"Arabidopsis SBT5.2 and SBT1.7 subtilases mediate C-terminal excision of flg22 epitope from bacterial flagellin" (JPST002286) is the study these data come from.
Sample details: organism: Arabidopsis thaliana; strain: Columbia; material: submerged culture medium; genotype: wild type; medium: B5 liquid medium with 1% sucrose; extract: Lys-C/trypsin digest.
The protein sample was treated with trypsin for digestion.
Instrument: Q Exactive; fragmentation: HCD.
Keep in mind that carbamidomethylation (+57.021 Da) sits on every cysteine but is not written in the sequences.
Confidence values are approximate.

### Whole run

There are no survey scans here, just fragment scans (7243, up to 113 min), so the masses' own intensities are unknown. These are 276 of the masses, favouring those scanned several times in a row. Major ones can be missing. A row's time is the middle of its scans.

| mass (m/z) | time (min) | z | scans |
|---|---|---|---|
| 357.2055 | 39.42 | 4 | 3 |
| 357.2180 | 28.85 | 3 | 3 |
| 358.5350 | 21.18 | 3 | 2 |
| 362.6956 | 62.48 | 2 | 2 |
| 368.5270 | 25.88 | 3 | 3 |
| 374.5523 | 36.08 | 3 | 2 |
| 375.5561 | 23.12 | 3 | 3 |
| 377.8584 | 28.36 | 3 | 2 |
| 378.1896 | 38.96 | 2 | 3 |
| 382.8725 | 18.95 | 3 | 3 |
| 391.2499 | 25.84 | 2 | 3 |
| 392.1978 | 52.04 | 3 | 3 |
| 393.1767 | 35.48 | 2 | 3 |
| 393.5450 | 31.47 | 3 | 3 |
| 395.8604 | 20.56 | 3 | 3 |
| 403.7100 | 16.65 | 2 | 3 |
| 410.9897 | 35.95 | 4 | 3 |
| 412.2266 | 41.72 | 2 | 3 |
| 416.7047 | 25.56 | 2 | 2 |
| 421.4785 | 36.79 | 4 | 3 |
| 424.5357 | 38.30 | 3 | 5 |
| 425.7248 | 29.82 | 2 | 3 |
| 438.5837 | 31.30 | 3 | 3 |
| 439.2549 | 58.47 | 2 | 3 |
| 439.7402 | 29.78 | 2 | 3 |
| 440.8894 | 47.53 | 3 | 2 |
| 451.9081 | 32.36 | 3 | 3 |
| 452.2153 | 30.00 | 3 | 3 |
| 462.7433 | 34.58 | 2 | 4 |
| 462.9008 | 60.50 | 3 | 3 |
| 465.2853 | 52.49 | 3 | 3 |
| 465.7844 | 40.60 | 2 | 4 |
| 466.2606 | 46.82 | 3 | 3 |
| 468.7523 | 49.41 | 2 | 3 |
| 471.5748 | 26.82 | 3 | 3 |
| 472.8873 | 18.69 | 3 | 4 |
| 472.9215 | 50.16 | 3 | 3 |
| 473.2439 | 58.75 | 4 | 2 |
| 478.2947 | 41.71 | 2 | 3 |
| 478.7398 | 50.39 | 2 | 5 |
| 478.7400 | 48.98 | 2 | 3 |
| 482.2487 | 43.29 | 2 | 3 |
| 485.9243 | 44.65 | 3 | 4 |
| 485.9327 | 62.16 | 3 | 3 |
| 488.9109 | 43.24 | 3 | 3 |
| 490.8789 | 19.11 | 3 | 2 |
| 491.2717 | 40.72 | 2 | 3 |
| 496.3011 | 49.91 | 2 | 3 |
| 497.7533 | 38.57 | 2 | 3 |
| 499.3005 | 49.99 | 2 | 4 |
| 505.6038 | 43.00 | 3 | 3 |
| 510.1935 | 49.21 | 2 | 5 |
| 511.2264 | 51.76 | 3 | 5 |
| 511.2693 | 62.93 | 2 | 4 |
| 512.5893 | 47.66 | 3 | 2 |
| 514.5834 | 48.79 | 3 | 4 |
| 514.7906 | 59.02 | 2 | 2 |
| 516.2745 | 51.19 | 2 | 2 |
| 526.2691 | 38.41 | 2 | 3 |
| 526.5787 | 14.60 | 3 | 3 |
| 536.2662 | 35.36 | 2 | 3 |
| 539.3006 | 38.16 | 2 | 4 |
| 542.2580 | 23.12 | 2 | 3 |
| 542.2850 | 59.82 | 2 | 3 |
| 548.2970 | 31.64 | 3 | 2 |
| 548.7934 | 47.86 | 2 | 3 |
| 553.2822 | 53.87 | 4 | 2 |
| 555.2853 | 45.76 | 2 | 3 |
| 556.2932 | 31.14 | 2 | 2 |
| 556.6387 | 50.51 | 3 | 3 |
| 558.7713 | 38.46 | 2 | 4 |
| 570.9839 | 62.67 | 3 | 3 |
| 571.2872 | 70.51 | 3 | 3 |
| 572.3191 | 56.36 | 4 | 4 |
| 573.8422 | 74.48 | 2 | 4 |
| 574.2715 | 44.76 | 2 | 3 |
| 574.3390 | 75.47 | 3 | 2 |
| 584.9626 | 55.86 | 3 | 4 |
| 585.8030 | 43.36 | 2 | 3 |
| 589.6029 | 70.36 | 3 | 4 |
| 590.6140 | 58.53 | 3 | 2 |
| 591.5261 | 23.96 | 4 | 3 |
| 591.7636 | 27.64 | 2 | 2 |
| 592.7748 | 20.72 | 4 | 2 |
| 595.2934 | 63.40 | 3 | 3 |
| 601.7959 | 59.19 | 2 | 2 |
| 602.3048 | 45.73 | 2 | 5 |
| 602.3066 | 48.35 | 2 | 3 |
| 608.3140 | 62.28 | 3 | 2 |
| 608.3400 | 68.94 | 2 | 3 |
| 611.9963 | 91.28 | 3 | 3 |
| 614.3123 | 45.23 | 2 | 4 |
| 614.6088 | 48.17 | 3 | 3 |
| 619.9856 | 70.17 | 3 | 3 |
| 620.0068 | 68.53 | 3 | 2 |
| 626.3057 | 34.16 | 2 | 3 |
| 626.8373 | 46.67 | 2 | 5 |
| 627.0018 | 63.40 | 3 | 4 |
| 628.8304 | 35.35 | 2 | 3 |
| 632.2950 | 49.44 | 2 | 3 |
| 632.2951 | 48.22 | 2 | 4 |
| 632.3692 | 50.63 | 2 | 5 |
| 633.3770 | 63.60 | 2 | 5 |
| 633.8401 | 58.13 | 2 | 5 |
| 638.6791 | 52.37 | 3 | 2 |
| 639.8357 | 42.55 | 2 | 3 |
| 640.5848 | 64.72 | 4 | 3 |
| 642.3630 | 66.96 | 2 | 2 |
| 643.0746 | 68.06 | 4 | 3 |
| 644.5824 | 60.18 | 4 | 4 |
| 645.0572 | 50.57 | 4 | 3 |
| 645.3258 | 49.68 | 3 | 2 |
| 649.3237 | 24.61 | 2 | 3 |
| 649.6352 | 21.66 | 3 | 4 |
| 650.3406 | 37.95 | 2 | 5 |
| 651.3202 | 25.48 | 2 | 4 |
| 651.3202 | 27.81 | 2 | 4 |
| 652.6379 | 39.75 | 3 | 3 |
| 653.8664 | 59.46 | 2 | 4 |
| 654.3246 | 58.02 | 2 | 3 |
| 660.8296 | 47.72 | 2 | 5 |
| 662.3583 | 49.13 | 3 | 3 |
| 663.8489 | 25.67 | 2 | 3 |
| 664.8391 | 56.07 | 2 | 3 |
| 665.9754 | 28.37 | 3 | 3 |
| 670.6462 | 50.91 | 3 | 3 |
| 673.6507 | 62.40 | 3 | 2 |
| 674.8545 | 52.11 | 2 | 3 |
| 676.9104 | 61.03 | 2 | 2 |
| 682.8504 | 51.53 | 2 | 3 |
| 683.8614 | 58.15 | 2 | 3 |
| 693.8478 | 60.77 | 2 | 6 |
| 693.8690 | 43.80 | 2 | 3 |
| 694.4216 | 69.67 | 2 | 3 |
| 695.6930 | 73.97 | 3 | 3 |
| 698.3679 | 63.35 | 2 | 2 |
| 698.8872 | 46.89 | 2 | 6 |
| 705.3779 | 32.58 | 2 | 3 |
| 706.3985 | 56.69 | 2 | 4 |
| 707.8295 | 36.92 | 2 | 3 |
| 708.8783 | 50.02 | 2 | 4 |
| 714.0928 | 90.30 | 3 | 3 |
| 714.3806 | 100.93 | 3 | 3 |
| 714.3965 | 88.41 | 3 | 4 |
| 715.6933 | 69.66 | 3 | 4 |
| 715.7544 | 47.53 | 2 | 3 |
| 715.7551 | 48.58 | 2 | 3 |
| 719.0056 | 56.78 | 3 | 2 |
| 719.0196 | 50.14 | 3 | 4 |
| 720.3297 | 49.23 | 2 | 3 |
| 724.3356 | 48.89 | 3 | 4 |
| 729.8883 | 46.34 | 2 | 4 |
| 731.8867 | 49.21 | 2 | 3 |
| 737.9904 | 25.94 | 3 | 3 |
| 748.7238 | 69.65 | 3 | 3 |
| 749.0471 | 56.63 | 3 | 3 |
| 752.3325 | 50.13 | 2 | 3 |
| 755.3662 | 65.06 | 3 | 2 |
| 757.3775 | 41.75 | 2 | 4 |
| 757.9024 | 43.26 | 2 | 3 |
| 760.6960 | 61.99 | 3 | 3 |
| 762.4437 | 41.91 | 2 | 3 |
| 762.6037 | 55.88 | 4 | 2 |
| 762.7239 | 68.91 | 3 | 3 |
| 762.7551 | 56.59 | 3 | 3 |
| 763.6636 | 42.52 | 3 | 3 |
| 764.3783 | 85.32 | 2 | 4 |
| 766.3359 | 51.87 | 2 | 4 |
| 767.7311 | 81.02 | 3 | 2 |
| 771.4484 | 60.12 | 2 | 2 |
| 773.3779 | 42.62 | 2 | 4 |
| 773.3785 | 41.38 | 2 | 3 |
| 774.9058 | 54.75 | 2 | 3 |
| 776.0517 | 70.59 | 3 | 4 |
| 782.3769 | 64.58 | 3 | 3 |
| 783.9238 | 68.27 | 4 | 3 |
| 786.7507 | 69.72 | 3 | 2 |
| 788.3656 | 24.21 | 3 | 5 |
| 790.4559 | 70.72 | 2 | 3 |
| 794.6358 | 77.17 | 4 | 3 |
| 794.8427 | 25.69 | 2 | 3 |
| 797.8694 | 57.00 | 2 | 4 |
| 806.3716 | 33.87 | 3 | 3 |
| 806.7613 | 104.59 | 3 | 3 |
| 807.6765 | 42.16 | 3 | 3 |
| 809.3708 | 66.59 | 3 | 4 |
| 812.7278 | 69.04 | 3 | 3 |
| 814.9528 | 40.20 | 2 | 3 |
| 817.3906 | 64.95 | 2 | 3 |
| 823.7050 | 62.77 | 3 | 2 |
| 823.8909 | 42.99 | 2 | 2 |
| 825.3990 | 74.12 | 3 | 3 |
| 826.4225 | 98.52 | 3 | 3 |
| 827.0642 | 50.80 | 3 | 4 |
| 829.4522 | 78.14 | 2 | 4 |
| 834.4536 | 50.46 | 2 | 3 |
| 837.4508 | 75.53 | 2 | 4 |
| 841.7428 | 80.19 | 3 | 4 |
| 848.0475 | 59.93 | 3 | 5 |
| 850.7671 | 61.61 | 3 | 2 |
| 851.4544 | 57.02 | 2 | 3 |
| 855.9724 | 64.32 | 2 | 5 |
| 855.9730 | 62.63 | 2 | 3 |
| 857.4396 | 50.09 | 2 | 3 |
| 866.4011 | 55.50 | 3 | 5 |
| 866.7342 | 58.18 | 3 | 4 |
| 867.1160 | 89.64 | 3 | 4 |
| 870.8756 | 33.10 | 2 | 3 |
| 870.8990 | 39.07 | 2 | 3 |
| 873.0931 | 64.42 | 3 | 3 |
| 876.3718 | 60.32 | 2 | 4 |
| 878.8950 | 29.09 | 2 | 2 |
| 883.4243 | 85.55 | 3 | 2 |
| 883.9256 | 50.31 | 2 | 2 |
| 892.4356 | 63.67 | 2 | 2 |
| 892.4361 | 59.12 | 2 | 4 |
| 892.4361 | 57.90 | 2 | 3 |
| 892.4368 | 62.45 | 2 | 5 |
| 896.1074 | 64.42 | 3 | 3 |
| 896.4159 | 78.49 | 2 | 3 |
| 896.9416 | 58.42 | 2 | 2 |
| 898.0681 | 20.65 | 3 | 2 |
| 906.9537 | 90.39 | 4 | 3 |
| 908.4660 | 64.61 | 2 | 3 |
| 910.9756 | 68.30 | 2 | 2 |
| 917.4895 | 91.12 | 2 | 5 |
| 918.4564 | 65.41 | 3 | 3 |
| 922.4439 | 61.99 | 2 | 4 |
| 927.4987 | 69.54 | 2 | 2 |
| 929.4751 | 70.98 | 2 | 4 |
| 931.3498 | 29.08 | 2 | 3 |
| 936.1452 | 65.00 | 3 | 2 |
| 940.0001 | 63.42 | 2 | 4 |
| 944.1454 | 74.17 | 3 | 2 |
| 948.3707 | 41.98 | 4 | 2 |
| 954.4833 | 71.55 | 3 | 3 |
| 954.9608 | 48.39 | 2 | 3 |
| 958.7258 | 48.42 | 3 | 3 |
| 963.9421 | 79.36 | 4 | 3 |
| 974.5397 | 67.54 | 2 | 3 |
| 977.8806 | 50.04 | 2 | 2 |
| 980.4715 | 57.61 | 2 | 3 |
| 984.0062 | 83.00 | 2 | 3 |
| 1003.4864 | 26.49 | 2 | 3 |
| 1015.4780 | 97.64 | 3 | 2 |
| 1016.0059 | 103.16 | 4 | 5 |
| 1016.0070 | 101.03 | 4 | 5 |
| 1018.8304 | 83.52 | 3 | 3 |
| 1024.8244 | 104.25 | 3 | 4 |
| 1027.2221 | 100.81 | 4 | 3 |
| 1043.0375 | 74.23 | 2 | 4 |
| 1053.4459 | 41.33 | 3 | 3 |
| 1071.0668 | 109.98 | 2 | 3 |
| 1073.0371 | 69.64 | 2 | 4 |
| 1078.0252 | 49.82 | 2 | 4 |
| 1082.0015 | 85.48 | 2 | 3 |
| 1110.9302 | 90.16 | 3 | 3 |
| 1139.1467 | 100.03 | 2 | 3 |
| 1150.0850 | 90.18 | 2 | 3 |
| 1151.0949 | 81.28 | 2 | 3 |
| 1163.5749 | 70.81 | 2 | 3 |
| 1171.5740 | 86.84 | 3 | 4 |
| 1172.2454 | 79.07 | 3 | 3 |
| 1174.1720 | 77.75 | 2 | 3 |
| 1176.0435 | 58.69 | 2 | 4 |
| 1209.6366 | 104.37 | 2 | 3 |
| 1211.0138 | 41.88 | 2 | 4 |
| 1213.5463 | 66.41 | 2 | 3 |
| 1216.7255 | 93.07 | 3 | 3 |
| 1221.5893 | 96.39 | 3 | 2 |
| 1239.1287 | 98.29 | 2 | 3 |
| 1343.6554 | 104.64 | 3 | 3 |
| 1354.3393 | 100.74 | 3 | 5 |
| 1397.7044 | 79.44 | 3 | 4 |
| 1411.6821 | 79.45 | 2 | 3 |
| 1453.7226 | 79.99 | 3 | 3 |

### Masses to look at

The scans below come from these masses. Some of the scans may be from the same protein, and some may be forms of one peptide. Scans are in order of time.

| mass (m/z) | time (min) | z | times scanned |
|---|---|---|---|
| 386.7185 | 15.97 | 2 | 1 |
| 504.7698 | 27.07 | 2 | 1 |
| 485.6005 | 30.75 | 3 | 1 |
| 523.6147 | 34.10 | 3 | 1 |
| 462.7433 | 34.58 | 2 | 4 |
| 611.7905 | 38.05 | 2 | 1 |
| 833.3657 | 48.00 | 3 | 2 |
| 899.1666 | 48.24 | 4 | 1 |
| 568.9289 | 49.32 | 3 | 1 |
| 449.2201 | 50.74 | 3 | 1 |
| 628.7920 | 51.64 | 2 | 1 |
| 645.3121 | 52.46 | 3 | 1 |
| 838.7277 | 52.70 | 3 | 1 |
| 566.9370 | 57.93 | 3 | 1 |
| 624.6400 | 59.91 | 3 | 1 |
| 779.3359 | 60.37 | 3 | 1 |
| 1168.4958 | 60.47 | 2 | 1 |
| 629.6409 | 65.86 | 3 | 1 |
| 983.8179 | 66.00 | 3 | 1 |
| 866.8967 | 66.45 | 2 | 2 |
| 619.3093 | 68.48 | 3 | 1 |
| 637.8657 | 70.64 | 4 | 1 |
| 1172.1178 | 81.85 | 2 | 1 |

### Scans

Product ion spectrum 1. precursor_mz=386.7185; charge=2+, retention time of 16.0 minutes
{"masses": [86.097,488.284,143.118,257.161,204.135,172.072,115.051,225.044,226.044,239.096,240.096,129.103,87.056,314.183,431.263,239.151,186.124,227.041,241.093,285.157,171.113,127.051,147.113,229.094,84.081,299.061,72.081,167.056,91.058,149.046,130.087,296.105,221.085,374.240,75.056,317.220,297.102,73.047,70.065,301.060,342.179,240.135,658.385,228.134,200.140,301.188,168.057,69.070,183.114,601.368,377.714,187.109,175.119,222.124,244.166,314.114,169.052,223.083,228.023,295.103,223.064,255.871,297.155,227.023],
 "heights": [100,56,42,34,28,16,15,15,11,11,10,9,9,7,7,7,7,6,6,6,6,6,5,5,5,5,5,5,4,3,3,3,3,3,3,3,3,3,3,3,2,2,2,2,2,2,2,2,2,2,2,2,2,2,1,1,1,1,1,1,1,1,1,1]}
Leading candidate: GGGIGGGIGK, probability 99%
Source protein: Transmembrane protein (KRATOS, Q9LW52, Arabidopsis thaliana)
Ions assigned:
ion	m/z
imm(K-NH3)	84.08
imm(L/I)	86.10
a2	87.06
b2	115.05
y1-H2O	129.10
y1-NH3	130.09
GI-CO internal	143.12
y1	147.11
GI internal	171.11
b3	172.07
y2-H2O	186.12
y2-NH3	187.11
y2	204.14
GGI internal	228.13
a4	257.16
b4	285.16
y7++	301.19
a5	314.18
y3	317.22
b5	342.18
y4	374.24
precursor-H2O++	377.71
y5	431.26
y6	488.28
y7	601.37
y8	658.39

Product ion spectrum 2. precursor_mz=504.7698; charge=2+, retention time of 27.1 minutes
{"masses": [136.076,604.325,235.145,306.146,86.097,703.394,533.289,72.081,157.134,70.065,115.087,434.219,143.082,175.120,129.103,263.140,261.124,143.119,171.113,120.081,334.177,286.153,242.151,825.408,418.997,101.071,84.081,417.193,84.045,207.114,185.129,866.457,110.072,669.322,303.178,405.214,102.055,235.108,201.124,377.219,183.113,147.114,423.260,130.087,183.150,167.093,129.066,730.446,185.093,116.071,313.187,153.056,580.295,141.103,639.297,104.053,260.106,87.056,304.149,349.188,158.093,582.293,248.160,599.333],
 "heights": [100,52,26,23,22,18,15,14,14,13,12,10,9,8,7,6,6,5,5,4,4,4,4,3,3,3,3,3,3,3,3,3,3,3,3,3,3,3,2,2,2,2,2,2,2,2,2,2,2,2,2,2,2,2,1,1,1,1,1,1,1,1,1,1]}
Leading candidate: AAYVAVMQR, probability 99%
Source protein: Aminopeptidase M1 (APM1, Q8VZH2, Arabidopsis thaliana)
Ions assigned:
ion	m/z
imm(V)	72.08
imm(Q-NH3)	84.05
imm(Q)	101.07
imm(M)	104.05
a2	115.09
imm(Y)	136.08
b2	143.08
VA-CO internal	143.12
y1-NH3	158.09
VA internal	171.11
y1	175.12
AY-CO internal	207.11
AY internal	235.11
YV-CO internal	235.15
MQ internal	260.11
YV internal	263.14
y2-NH3	286.15
y2	303.18
b3	306.15
AYV internal	334.18
a4	377.22
b4	405.21
y3-NH3	417.19
y3	434.22
y4	533.29
y5	604.33
y6	703.39
y7	866.46

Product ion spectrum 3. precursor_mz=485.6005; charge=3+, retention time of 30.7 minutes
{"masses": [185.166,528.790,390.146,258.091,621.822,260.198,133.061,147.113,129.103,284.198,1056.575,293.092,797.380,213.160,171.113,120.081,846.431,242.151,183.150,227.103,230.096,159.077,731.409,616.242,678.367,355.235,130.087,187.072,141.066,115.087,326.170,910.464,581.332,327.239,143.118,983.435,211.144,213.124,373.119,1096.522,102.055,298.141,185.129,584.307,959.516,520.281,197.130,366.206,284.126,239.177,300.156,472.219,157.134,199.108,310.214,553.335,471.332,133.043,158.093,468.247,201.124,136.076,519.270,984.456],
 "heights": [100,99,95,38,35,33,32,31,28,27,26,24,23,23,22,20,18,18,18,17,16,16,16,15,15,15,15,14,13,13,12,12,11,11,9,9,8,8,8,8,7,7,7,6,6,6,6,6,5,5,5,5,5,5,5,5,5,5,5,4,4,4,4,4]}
Leading candidate: VLGEPIDERGEIK, probability 99%
Source protein: ATP synthase subunit beta-1, mitochondrial (At5g08670, P83483, Arabidopsis thaliana) (or a close relative)
Ions assigned:
ion	m/z
imm(E)	102.06
y1-H2O	129.10
y1-NH3	130.09
y1	147.11
a2	185.17
b2	213.16
y2	260.20
GEP internal	284.13
LGE internal	300.16
PID internal	326.17
y6++	366.21
ERGE internal	472.22
y9-NH3++	520.28
y9++	528.79
y10-H2O++	584.31
y11++	621.82
y12++	678.37
y6	731.41
y7	846.43
y8	959.52
y9	1056.58

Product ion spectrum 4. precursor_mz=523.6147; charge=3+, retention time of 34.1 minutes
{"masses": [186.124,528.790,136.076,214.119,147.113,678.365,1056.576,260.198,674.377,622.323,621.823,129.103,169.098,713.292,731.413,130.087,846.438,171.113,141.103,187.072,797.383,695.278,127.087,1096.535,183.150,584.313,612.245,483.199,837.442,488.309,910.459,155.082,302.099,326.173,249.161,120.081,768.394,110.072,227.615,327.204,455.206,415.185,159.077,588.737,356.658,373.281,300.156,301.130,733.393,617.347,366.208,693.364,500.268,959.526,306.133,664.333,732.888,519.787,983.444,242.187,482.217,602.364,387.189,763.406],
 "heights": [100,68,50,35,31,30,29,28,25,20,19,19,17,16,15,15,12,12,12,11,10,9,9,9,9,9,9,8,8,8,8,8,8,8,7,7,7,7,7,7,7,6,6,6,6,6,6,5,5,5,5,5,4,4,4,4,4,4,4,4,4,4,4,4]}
Relative to scan 3, the neutral mass is about 114.04 Da heavier. Shared peaks include that scan's y6, y6++, y7, y8, y9, y9++, y11++ and y12++. Moved by the same mass: that scan's b2 to 327.20 (b3 here).
Leading candidate: NVLGEPIDERGEIK, probability 99%
Source protein: ATP synthase subunit beta-1, mitochondrial (At5g08670, P83483, Arabidopsis thaliana) (or a close relative)
Ions assigned:
ion	m/z
y1-H2O	129.10
y1-NH3	130.09
y1	147.11
GE-CO internal	159.08
LG internal	171.11
a2	186.12
GE internal	187.07
b2	214.12
y2-H2O	242.19
y2	260.20
LGE internal	300.16
PID internal	326.17
b3	327.20
y6++	366.21
y9-H2O++	519.79
y9++	528.79
y5	602.36
y11++	621.82
y11++ iso1	622.32
y12++	678.37
y6	731.41
y7	846.44
y8	959.53
y9	1056.58

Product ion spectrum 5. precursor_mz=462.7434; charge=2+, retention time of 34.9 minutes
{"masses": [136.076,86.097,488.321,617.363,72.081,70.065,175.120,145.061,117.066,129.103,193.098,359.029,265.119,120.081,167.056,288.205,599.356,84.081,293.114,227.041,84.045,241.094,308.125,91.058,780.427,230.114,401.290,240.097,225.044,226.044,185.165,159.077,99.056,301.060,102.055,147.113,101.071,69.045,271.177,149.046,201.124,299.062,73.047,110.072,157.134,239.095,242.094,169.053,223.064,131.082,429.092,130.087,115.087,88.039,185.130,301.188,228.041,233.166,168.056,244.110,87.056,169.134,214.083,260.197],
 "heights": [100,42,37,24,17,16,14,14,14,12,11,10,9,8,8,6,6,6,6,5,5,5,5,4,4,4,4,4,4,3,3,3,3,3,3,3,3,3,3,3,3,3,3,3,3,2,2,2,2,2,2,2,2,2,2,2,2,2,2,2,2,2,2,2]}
Leading candidate: SGYESLLR, probability 99%
Source protein: Aminopeptidase M1 (APM1, Q8VZH2, Arabidopsis thaliana)
Ions assigned:
ion	m/z
imm(E-H2O)	84.05
imm(L/I)	86.10
imm(E)	102.06
a2	117.07
imm(Y)	136.08
b2	145.06
y1	175.12
SL internal	201.12
YE-CO internal	265.12
y2-NH3	271.18
y2	288.21
YE internal	293.11
b3	308.13
y3	401.29
y4	488.32
y5-H2O	599.36
y5	617.36
y6	780.43

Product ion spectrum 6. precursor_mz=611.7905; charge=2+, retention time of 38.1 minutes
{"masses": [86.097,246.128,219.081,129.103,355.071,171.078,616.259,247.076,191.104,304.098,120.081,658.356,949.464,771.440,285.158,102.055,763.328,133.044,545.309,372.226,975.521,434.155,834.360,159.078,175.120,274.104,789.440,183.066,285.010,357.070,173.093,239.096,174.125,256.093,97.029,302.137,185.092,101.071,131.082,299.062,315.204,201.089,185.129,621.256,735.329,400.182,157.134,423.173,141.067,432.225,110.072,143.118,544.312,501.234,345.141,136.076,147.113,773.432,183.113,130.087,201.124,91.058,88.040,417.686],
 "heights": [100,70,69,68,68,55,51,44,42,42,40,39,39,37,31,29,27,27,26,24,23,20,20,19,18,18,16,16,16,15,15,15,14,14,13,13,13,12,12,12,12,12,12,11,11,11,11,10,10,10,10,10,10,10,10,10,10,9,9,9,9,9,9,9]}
Leading candidate: CLCMIIQER, probability 95%
Source protein: Non-specific lipid transfer protein GPI-anchored 13 (LTPG13, O64864, Arabidopsis thaliana)
Ions assigned:
ion	m/z
imm(L/I)	86.10
imm(Q)	101.07
imm(E)	102.06
a1	133.04
y1	175.12
a2	246.13
y3	432.23
b3	434.16
y4	545.31
y6	789.44
y7	949.46

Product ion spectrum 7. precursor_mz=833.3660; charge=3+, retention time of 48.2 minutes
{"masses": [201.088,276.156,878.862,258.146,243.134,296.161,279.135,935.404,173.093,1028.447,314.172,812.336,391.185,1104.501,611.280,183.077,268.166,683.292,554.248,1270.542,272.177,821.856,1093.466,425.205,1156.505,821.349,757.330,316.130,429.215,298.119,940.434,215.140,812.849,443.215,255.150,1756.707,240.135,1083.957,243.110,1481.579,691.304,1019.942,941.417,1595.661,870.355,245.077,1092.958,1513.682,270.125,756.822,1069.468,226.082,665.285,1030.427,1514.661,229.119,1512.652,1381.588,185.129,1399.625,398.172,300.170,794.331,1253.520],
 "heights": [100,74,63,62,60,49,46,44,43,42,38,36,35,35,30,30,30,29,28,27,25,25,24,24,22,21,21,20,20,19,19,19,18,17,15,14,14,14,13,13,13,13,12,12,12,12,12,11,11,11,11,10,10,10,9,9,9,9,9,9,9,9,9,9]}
Leading candidate: EALEWLDENQNSEKEEYDEK, probability 99%
Source protein: Heat shock 70 kDa protein BIP1 (BIP1, Q9LKR3, Arabidopsis thaliana) (or a close relative)
Ions assigned:
ion	m/z
a2	173.09
b2-H2O	183.08
AL internal	185.13
b2	201.09
LE-CO internal	215.14
LD internal	229.12
NQ internal	243.11
LE internal	243.13
DE internal	245.08
y2-H2O	258.15
WL-CO internal	272.18
y2	276.16
b3-H2O	296.16
EW-H2O internal	298.12
WL internal	300.17
b3	314.17
EW internal	316.13
y3	391.19
b4-H2O	425.21
LEW internal	429.22
b4	443.22
y4	554.25
b5-H2O	611.28
y5-H2O	665.29
y5	683.29
y12++	756.82
y6-H2O	794.33
y6	812.34
y13++	821.35
y13++ iso1	821.86
y14-NH3++	870.36
y14++	878.86
y15++	935.40
y7	940.43
y16-NH3++	1019.94
y16++	1028.45
y8	1069.47
y17-H2O++	1083.96
y17++	1092.96
y17++ iso1	1093.47
y9	1156.51
y10-NH3	1253.52
y10	1270.54
y11-NH3	1381.59
y12	1512.65
y14	1756.71

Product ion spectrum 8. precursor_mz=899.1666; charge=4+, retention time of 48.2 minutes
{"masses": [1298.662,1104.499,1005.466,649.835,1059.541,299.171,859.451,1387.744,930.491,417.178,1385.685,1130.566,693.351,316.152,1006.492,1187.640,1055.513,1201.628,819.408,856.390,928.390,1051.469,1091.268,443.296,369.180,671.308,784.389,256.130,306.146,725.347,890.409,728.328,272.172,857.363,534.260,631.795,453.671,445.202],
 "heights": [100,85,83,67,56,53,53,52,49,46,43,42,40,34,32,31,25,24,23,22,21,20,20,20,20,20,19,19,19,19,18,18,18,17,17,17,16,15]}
Leading candidate: AFSEVEATEEATEAKEEEEVSPAAEASAEEAKPK, probability 90%
Source protein: Villin-3 (VLN3, O81645, Arabidopsis thaliana)
Ions assigned:
ion	m/z
SPA internal	256.13
b3	306.15
SEV internal	316.15
PAAE internal	369.18
b4-H2O	417.18
y4	443.30
b5	534.26
y13++	649.84
y14++	693.35
y8	859.45
y9	930.49
y10	1059.54
y11	1130.57
y12	1201.63
y13	1298.66
y14	1385.69

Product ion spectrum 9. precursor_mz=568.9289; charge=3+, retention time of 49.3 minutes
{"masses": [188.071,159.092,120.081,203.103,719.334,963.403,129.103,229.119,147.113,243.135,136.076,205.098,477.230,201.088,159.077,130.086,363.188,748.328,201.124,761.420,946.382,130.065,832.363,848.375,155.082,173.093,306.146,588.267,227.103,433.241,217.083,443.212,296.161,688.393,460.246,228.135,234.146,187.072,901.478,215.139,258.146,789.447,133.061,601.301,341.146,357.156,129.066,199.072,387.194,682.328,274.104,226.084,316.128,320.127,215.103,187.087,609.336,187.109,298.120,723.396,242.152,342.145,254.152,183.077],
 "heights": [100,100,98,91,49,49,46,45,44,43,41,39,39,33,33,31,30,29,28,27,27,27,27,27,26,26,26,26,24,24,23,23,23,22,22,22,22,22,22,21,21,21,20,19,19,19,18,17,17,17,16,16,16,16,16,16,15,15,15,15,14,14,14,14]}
Against scan 7, the neutral mass is about 793.31 Da lighter. The peaks in common include that scan's b2 and b4. Moved by the same mass: that scan's y9 to 363.19 (y3 here), y10 to 477.23 (y4 here), y12 to 719.33 (y6 here), y14 to 963.40 (y8 here).
Leading candidate: EALEWLDENQNSEK, probability 99%
Source protein: Heat shock 70 kDa protein BIP1 (BIP1, Q9LKR3, Arabidopsis thaliana) (or a close relative)
Ions assigned:
ion	m/z
y1-H2O	129.10
y1-NH3	130.09
y1	147.11
imm(W)	159.09
a2	173.09
b2-H2O	183.08
b2	201.09
y2-H2O	258.15
b3-H2O	296.16
y3	363.19
b4	443.21
y4	477.23
y5-NH3	588.27
y6	719.33
y7	848.38
y8-NH3	946.38
y8	963.40

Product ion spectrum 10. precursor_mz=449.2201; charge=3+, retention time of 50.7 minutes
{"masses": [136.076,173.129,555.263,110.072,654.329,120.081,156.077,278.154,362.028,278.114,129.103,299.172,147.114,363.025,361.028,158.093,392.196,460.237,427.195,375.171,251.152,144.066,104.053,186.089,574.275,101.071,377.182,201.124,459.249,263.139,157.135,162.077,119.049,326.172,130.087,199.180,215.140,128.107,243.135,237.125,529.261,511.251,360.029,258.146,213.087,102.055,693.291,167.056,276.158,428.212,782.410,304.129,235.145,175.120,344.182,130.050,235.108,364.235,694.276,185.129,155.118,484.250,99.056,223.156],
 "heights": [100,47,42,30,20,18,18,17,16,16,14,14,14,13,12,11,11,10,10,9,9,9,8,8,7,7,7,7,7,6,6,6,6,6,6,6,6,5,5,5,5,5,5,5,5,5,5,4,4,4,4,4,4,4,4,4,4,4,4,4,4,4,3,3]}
Leading candidate: NALETYVYNMK, probability 99%
Source protein: Heat shock 70 kDa protein BIP1 (BIP1, Q9LKR3, Arabidopsis thaliana) (or a close relative)
Ions assigned:
ion	m/z
imm(E)	102.06
imm(M)	104.05
y1-H2O	129.10
y1-NH3	130.09
imm(Y)	136.08
y1	147.11
AL-CO internal	157.14
a2	158.09
AL internal	185.13
b2	186.09
LE-CO internal	215.14
YV-CO internal	235.15
LE internal	243.14
YV internal	263.14
YN internal	278.11
y2	278.15
b3	299.17
LET-H2O internal	326.17
LET internal	344.18
y3-NH3	375.17
VYN internal	377.18
y3	392.20
b4	428.21
b5-H2O	511.25
b5	529.26
y4	555.26
y5	654.33

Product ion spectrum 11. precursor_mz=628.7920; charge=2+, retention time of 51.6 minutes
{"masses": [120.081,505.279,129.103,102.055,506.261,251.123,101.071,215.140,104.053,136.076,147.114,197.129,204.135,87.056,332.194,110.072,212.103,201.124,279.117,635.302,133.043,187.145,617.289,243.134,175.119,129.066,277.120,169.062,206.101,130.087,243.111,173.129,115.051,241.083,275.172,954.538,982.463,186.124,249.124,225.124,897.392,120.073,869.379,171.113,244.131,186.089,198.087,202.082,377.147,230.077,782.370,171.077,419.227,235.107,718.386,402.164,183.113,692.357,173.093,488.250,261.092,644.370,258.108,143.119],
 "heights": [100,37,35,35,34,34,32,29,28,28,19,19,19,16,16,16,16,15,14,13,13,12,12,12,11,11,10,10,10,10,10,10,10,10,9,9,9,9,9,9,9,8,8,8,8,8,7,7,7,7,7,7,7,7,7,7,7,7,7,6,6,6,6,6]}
Leading candidate: MFMENVPNFK, probability 90%
Source protein: Ferredoxin--NADP reductase, root isozyme 1, chloroplastic (RFNR1, Q9M0V6, Arabidopsis thaliana)
Ions assigned:
ion	m/z
imm(N)	87.06
imm(E)	102.06
imm(M)	104.05
imm(F)	120.08
y1-H2O	129.10
y1-NH3	130.09
y1	147.11
a2	251.12
b2	279.12
y4-NH3	488.25
y4	505.28
y6	718.39

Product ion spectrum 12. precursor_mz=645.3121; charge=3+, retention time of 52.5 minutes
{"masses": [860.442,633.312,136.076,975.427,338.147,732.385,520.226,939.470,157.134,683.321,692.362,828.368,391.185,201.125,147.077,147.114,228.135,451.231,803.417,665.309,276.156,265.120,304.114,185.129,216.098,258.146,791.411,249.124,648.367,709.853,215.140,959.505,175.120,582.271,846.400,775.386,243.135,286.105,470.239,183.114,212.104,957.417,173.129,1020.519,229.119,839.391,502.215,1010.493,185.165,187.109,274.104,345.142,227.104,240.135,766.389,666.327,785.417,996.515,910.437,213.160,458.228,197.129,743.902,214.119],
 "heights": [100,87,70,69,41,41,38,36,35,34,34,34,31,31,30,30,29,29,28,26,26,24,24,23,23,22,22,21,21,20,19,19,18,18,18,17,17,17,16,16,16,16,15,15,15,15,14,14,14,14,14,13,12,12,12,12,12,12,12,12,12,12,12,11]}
Leading candidate: EAHIMTYEVGAVLEDEK, probability 99%
Source protein: Uncharacterized protein At4g14100 (At4g14100, Q67YC9, Arabidopsis thaliana)
Ions assigned:
ion	m/z
imm(Y)	136.08
y1	147.11
VL-CO internal	185.17
EV-CO internal	201.13
VL internal	213.16
LE-CO internal	215.14
VGA internal	228.14
EV internal	229.12
LE internal	243.14
y2-H2O	258.15
TY internal	265.12
y2	276.16
b3	338.15
y3	391.19
b4	451.23
y4-H2O	502.22
y4	520.23
b5	582.27
y5	633.31
b6-H2O	665.31
b6	683.32
y6	732.39
y7	803.42
b7-H2O	828.37
y8	860.44
b8-H2O	957.42
y9	959.51
b8	975.43

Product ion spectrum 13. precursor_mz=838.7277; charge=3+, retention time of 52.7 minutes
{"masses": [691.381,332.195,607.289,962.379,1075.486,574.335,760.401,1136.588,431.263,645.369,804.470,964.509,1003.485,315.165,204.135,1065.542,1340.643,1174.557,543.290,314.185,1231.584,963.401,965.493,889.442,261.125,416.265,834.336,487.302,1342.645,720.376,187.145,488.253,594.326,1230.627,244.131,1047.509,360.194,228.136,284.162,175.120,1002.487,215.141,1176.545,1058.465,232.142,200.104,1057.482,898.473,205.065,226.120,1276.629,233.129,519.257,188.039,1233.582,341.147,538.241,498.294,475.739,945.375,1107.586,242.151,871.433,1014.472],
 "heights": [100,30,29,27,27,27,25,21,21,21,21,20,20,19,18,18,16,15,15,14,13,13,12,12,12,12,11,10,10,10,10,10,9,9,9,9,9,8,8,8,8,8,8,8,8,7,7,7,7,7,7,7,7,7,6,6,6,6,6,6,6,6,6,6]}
Leading candidate: DKEECTAQLVGM[Oxidation]ATCLPYVQGK, probability 99%
Source protein: Non-specific lipid transfer protein GPI-anchored 13 (LTPG13, O64864, Arabidopsis thaliana)
Ions assigned:
ion	m/z
AQ internal	200.10
y2	204.14
GM[Oxidation] internal	205.07
b2-H2O	226.12
VQ internal	228.14
PY-CO internal	233.13
QL internal	242.15
b2	244.13
PY internal	261.13
y3-H2O	314.19
y3-NH3	315.17
y3	332.20
PYV internal	360.19
y4	431.26
PYVQ internal	488.25
b9++	538.24
y5	594.33
b11-H2O++	607.29
y6	691.38
y7	804.47
b7	834.34
b8-NH3	945.38
b8	962.38
y8	964.51
b9-H2O	1057.48
b9-NH3	1058.47
y9	1065.54
b9	1075.49
y10	1136.59
b10	1174.56
b11	1231.58
y12	1340.64

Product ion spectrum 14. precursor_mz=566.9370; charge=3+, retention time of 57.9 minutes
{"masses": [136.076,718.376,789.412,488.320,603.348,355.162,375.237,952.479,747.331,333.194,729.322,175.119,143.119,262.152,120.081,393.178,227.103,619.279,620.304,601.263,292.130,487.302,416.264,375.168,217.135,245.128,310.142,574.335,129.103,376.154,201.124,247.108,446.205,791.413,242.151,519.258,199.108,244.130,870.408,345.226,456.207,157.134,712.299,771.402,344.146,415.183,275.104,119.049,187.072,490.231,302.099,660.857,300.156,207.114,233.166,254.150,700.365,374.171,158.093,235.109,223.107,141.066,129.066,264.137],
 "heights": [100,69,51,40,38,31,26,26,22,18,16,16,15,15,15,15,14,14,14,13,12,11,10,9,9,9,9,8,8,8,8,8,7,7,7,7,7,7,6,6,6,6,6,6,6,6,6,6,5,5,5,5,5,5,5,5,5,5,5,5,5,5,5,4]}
Leading candidate: QYTPEQYADDLISR, probability 99%
Source protein: GDSL esterase/lipase At1g29660 (At1g29660, Q9C7N5, Arabidopsis thaliana)
Ions assigned:
ion	m/z
imm(Y)	136.08
y1-NH3	158.09
y1	175.12
AD internal	187.07
TP internal	199.11
IS internal	201.12
YA-CO internal	207.11
PE internal	227.10
YA internal	235.11
y2-NH3	245.13
y2	262.15
a2	264.14
b2-NH3	275.10
b2	292.13
ADD internal	302.10
DDL internal	344.15
PEQ internal	355.16
b3-H2O	375.17
y3	375.24
b3-NH3	376.15
b3	393.18
ADDL internal	415.18
TPEQ internal	456.21
y4	488.32
b4	490.23
b5-H2O	601.26
y5	603.35
b5	619.28
y6-H2O	700.37
y6	718.38
b6-H2O	729.32
b6	747.33
y7-H2O	771.40
y7	789.41
y8	952.48

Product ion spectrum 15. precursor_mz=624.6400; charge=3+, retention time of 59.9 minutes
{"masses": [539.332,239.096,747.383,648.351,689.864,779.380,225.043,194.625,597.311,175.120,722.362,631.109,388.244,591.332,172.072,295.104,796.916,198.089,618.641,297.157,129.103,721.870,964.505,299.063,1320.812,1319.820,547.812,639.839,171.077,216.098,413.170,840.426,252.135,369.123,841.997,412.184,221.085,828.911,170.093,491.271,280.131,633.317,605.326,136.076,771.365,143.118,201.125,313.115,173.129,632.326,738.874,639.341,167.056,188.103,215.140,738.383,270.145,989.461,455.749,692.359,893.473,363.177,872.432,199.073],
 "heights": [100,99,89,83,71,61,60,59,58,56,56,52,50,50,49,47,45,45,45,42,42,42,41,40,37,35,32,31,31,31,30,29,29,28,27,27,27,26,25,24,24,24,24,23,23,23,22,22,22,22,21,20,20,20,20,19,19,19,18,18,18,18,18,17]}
Leading candidate: QSVDM[Oxidation]NSIAFLFDGRR, probability 99%
Source protein: Small ubiquitin-related modifier 1 (SUMO1, P55852, Arabidopsis thaliana)
Ions assigned:
ion	m/z
SI-CO internal	173.13
y1	175.12
a2	188.10
y3++	194.63
b2-H2O	198.09
b2-NH3	199.07
SI internal	201.13
b2	216.10
y4++	252.14
b3-H2O	297.16
y3	388.24
b4-H2O	412.18
b4-NH3	413.17
y7++	455.75
y8++	491.27
y9++	547.81
y10++	591.33
precursor-H2O+++	618.64
y5-H2O	632.33
y5-NH3	633.32
y11-H2O++	639.34
y11-NH3++	639.84
y11++	648.35
y12-CH4SO++	689.86
y12++	721.87
y13-CH4SO++	747.38
y13++	779.38
y14-CH4SO++	796.92
y14++	828.91
y15++	872.43
y7-NH3	893.47
y8-NH3	964.51

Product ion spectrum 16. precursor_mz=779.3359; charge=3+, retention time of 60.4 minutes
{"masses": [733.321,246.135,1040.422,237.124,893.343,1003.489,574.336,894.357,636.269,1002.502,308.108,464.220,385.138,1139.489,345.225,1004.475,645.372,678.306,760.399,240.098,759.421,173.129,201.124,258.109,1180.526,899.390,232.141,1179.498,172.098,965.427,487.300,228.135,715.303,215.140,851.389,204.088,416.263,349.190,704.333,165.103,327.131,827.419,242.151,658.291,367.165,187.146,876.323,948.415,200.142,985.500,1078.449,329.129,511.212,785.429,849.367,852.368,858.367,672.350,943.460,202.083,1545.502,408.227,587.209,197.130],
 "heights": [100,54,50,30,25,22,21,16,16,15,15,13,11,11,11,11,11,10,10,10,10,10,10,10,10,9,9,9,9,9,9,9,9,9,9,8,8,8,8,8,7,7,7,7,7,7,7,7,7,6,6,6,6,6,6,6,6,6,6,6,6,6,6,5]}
Leading candidate: TYQESLEGGMTVFCPGDDAMK, probability 90%
Source protein: Fasciclin-like arabinogalactan protein 1 (FLA1, Q9FM65, Arabidopsis thaliana)
Ions assigned:
ion	m/z
SL-CO internal	173.13
SL internal	201.12
a2	237.12
QE-H2O internal	240.10
QE internal	258.11
FC internal	308.11
y3	349.19
y7++	367.17
PGDD internal	385.14
y4	464.22
y6	636.27
b6-H2O	704.33
y7-H2O	715.30
y7	733.32
b7	851.39
y8-NH3	876.32
y8	893.34
y17-NH3++	899.39
b9	965.43
y9	1040.42
b10-H2O	1078.45
y10	1139.49
b11-H2O	1179.50

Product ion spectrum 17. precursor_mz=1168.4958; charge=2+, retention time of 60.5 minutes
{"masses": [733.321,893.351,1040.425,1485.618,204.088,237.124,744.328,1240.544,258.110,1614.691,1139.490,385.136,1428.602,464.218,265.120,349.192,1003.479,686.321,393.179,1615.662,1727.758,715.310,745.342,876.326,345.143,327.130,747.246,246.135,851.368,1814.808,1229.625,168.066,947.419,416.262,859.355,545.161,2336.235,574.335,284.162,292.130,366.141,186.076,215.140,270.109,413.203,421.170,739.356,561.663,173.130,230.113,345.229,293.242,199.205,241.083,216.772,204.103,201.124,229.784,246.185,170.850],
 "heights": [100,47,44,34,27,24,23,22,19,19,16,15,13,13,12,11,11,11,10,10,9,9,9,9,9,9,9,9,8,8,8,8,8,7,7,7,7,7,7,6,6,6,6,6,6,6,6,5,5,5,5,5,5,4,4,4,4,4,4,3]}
The same neutral mass as scan 16, at another charge and at about the same time. Recurring here: scan 16's y3, y4, y7, y8, y9 and y10.
Leading candidate: TYQESLEGGMTVFCPGDDAMK, probability 99%
Source protein: Fasciclin-like arabinogalactan protein 1 (FLA1, Q9FM65, Arabidopsis thaliana)
Ions assigned:
ion	m/z
SL-CO internal	173.13
SL internal	201.12
QE-CO internal	230.11
a2	237.12
QE internal	258.11
b2	265.12
PGD internal	270.11
YQ internal	292.13
QES-H2O internal	327.13
QES internal	345.14
y3	349.19
PGDD internal	385.14
b3	393.18
y4	464.22
y7-H2O	715.31
y7	733.32
y8-NH3	876.33
y8	893.35
b9-H2O	947.42
y9	1040.43
y10	1139.49
y11	1240.54
y13	1428.60
y14	1485.62
y16	1727.76

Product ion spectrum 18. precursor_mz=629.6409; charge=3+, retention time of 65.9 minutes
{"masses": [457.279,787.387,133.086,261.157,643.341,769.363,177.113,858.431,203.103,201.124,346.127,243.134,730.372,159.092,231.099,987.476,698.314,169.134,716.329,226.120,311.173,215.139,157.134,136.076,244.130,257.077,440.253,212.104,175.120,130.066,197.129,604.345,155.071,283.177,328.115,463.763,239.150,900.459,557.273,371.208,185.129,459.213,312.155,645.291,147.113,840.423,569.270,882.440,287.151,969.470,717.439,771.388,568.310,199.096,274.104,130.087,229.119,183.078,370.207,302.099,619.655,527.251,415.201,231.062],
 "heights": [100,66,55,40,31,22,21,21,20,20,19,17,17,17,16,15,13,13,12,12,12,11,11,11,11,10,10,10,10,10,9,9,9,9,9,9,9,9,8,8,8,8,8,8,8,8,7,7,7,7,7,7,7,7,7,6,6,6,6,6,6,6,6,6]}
Leading candidate: TEDLWAALEAGSGEPVNK, probability 99%
Source protein: Aminopeptidase M1 (APM1, Q8VZH2, Arabidopsis thaliana)
Ions assigned:
ion	m/z
y1-NH3	130.09
y1	147.11
AL-CO internal	157.13
imm(W)	159.09
PV-CO internal	169.13
AL internal	185.13
PV internal	197.13
DL-CO internal	201.12
a2	203.10
LE-CO internal	215.14
DL internal	229.12
b2	231.10
LE internal	243.13
y2-NH3	244.13
y2	261.16
SGE internal	274.10
PVN internal	311.17
b3-H2O	328.12
b3	346.13
LWA internal	371.21
DLW internal	415.20
y4-NH3	440.25
y4	457.28
b4	459.21
y5-H2O	568.31
y6	643.34
b5	645.29
b6-H2O	698.31
b6	716.33
y7	730.37
b7-H2O	769.36
y8	787.39
y9-H2O	840.42
y9	858.43
b8-H2O	882.44
b8	900.46
y10-H2O	969.47
y10	987.48

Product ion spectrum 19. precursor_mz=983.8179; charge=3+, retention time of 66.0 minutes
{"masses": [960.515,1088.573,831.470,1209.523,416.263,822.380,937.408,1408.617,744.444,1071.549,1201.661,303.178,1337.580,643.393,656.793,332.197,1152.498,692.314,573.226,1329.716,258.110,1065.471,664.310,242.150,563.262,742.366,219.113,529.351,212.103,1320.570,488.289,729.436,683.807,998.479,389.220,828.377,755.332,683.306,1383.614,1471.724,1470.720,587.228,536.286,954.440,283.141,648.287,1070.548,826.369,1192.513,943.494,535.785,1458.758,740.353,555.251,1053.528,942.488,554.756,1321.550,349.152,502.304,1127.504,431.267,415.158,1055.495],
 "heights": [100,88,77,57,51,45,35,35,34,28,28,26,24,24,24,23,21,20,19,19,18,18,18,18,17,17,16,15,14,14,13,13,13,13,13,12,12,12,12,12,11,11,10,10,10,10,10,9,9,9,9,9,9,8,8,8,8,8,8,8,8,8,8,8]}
Leading candidate: FALVGIGAIGCSPNALAQGSQDGTTCVER, probability 90%
Source protein: GDSL esterase/lipase At1g29660 (At1g29660, Q9C7N5, Arabidopsis thaliana)
Ions assigned:
ion	m/z
b2	219.11
IGA internal	242.15
PNA internal	283.14
b3	332.20
b4	431.27
b5	488.29
y4	563.26
y5	664.31
b8	729.44
y7	822.38
y8	937.41
y9	1065.47
y10	1152.50
y11	1209.52
y12	1337.58
y13	1408.62

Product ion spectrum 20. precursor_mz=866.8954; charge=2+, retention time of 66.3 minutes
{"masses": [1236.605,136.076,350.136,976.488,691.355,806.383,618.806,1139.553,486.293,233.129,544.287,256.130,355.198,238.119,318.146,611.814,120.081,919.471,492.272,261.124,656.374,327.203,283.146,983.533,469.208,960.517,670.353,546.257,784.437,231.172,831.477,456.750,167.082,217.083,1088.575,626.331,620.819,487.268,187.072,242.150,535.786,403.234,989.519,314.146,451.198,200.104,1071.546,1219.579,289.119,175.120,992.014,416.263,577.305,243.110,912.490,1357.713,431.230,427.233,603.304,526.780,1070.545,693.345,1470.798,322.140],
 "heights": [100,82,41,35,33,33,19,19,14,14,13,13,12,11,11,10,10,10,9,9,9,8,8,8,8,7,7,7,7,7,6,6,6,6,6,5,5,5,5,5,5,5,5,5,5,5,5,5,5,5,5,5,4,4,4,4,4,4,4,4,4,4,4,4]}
Leading candidate: ADYFPYGIDFGGPTGR, probability 90%
Source protein: GDSL esterase/lipase At1g29660 (At1g29660, Q9C7N5, Arabidopsis thaliana)
Ions assigned:
ion	m/z
imm(F)	120.08
imm(Y)	136.08
y1	175.12
b2	187.07
PY-CO internal	233.13
GPT-H2O internal	238.12
GPT internal	256.13
PY internal	261.12
PYG internal	318.15
a3	322.14
b3	350.14
PYGI internal	431.23
y5	487.27
y6	544.29
PYGID internal	546.26
y12++	618.81
y7	691.36
y8	806.38
y9	919.47
y10	976.49
y11	1139.55
y12-NH3	1219.58
y12	1236.61

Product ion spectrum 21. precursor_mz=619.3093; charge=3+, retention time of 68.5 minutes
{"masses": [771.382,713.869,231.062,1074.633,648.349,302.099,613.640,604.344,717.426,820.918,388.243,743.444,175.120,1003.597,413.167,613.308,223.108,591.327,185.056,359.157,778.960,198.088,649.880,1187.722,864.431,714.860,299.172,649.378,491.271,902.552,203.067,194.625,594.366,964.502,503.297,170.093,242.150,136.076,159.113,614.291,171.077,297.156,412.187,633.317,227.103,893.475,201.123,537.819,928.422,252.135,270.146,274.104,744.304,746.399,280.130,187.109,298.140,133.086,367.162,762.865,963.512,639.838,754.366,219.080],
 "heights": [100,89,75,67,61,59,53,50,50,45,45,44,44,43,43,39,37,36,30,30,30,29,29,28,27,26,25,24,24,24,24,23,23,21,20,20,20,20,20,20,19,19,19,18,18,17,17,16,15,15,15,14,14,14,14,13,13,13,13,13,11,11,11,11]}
Relative to scan 15, this peptide measures about 15.99 Da lighter. Recurring here: that scan's y1, y3, y3++, y8++, y10++ and y11++. Moved by the same mass, divided by the ion's charge: scan 15's y12++ to 713.87, y13++ to 771.38, y14++ to 820.92, y15++ to 864.43.
Leading candidate: QSVDMNSIAFLFDGRR, probability 99%
Source protein: Small ubiquitin-related modifier 1 (SUMO1, P55852, Arabidopsis thaliana)
Ions assigned:
ion	m/z
SV-CO internal	159.11
y1	175.12
SV internal	187.11
y3++	194.63
b2-H2O	198.09
SI internal	201.12
b3-H2O	297.16
b3-NH3	298.14
y3	388.24
b4-H2O	412.19
b4-NH3	413.17
y8++	491.27
y10++	591.33
precursor-H2O+++	613.31
precursor-NH3+++	613.64
y5-NH3	633.32
y11-NH3++	639.84
y11++	648.35
y12++	713.87
b7-H2O	744.30
y6-NH3	746.40
y13-NH3++	762.87
y13++	771.38
y14++	820.92
y15++	864.43
b9-H2O	928.42
y8-H2O	963.51
y8-NH3	964.50

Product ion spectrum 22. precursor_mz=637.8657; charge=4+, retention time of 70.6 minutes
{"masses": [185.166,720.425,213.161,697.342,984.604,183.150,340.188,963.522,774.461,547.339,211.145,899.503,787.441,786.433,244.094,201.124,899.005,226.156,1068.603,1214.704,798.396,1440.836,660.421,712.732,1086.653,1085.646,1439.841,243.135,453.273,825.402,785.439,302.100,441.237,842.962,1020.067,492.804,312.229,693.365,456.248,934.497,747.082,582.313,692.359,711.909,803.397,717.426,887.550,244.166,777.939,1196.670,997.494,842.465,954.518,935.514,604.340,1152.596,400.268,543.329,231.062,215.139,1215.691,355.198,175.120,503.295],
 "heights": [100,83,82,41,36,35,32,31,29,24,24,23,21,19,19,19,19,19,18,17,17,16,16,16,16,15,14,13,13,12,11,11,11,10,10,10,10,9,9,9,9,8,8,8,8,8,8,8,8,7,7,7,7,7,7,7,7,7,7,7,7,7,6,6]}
Leading candidate: VLVTPLELEDPKETPLNLFRPK, probability 99%
Source protein: Ferredoxin--NADP reductase, root isozyme 1, chloroplastic (RFNR1, Q9M0V6, Arabidopsis thaliana)
Ions assigned:
ion	m/z
PL-CO internal	183.15
a2	185.17
VT internal	201.12
PL internal	211.15
b2	213.16
LE-CO internal	215.14
y2-H2O	226.16
LE internal	243.14
y2	244.17
b3	312.23
PLE internal	340.19
PKE internal	355.20
y3	400.27
TPLE internal	441.24
PLEL internal	453.27
PKET internal	456.25
y8++	492.80
y9++	543.33
y4	547.34
PLELE internal	582.31
y5	660.42
PLELED internal	697.34
y12-NH3++	711.91
y18+++	712.73
y12++	720.43
y6	774.46
y13++	777.94
y14++	842.47
y14++ iso1	842.96
y7	887.55
y15++	899.01
y15++ iso1	899.50
y16-H2O++	954.52
y16++	963.52
y8	984.60
y17++	1020.07
y18++	1068.60
y9	1085.65
y9 iso1	1086.65
y10	1214.70
y12	1439.84
y12 iso1	1440.84

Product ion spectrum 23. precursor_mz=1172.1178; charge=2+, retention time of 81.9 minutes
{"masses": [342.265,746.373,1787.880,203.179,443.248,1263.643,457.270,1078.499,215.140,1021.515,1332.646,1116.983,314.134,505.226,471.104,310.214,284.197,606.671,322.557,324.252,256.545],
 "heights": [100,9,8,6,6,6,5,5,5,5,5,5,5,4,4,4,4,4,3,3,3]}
Leading candidate: ITLEVPTDLVALSNMPIMEEK, probability 90%
Source protein: Aminopeptidase M1 (APM1, Q8VZH2, Arabidopsis thaliana)
Ions assigned:
ion	m/z
b2	215.14
b3-H2O	310.21
b4	457.27
y6	746.37
y9	1078.50
y16	1787.88

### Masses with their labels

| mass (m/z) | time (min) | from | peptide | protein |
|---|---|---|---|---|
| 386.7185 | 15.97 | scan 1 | GGGIGGGIGK | KRATOS |
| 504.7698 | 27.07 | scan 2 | AAYVAVMQR | APM1 |
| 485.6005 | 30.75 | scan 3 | VLGEPIDERGEIK | At5g08670 (or a close relative) |
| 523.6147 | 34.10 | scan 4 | NVLGEPIDERGEIK | At5g08670 (or a close relative) |
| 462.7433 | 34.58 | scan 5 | SGYESLLR | APM1 |
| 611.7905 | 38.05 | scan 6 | CLCMIIQER | LTPG13 |
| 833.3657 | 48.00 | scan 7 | EALEWLDENQNSEKEEYDEK | BIP1 (or a close relative) |
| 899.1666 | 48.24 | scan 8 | AFSEVEATEEATEAKEEEEVSPAAEASAEEAKPK | VLN3 |
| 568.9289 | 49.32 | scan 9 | EALEWLDENQNSEK | BIP1 (or a close relative) |
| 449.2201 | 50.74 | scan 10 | NALETYVYNMK | BIP1 (or a close relative) |
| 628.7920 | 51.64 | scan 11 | MFMENVPNFK | RFNR1 |
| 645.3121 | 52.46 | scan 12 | EAHIMTYEVGAVLEDEK | At4g14100 |
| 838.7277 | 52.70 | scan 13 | DKEECTAQLVGM[Oxidation]ATCLPYVQGK | LTPG13 |
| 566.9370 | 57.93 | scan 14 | QYTPEQYADDLISR | At1g29660 |
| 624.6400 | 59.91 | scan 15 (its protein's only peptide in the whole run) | QSVDM[Oxidation]NSIAFLFDGRR | SUMO1 (rests on one peptide) |
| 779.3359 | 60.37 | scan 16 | TYQESLEGGMTVFCPGDDAMK | FLA1 |
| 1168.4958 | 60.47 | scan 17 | TYQESLEGGMTVFCPGDDAMK | FLA1 |
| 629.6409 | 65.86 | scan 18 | TEDLWAALEAGSGEPVNK | APM1 |
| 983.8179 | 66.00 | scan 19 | FALVGIGAIGCSPNALAQGSQDGTTCVER | At1g29660 |
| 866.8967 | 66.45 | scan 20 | ADYFPYGIDFGGPTGR | At1g29660 |
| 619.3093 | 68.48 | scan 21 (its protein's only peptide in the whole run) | QSVDMNSIAFLFDGRR | SUMO1 (rests on one peptide) |
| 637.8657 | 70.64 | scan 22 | VLVTPLELEDPKETPLNLFRPK | RFNR1 |
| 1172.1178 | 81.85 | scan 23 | ITLEVPTDLVALSNMPIMEEK | APM1 |

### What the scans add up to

- Scans 2, 5, 18 and 23: 4 peptides of Aminopeptidase M1 (APM1, Q8VZH2, Arabidopsis thaliana). These scans cover residues 160-180, 429-446, 708-716 and 723-730 of its 879 residues.
- Scans 3 and 4: 2 peptides of ATP synthase subunit beta-1, mitochondrial (At5g08670, P83483, Arabidopsis thaliana). These scans cover residues 171-184 of its 556 residues. Each could also come from a close relative.
- Scans 6 and 13: 2 peptides of Non-specific lipid transfer protein GPI-anchored 13 (LTPG13, O64864, Arabidopsis thaliana). These scans cover residues 32-53 and 75-83 of its 205 residues.
- Scans 7, 9 and 10: 3 peptides of Heat shock 70 kDa protein BIP1 (BIP1, Q9LKR3, Arabidopsis thaliana). These scans cover residues 571-581 and 608-627 of its 669 residues. Each could also come from a close relative.
- Scans 11 and 22: 2 peptides of Ferredoxin--NADP reductase, root isozyme 1, chloroplastic (RFNR1, Q9M0V6, Arabidopsis thaliana). These scans cover residues 72-93 and 249-258 of its 378 residues.
- Scans 14, 19 and 20: 3 peptides of GDSL esterase/lipase At1g29660 (At1g29660, Q9C7N5, Arabidopsis thaliana). These scans cover residues 55-70, 186-199 and 215-243 of its 364 residues.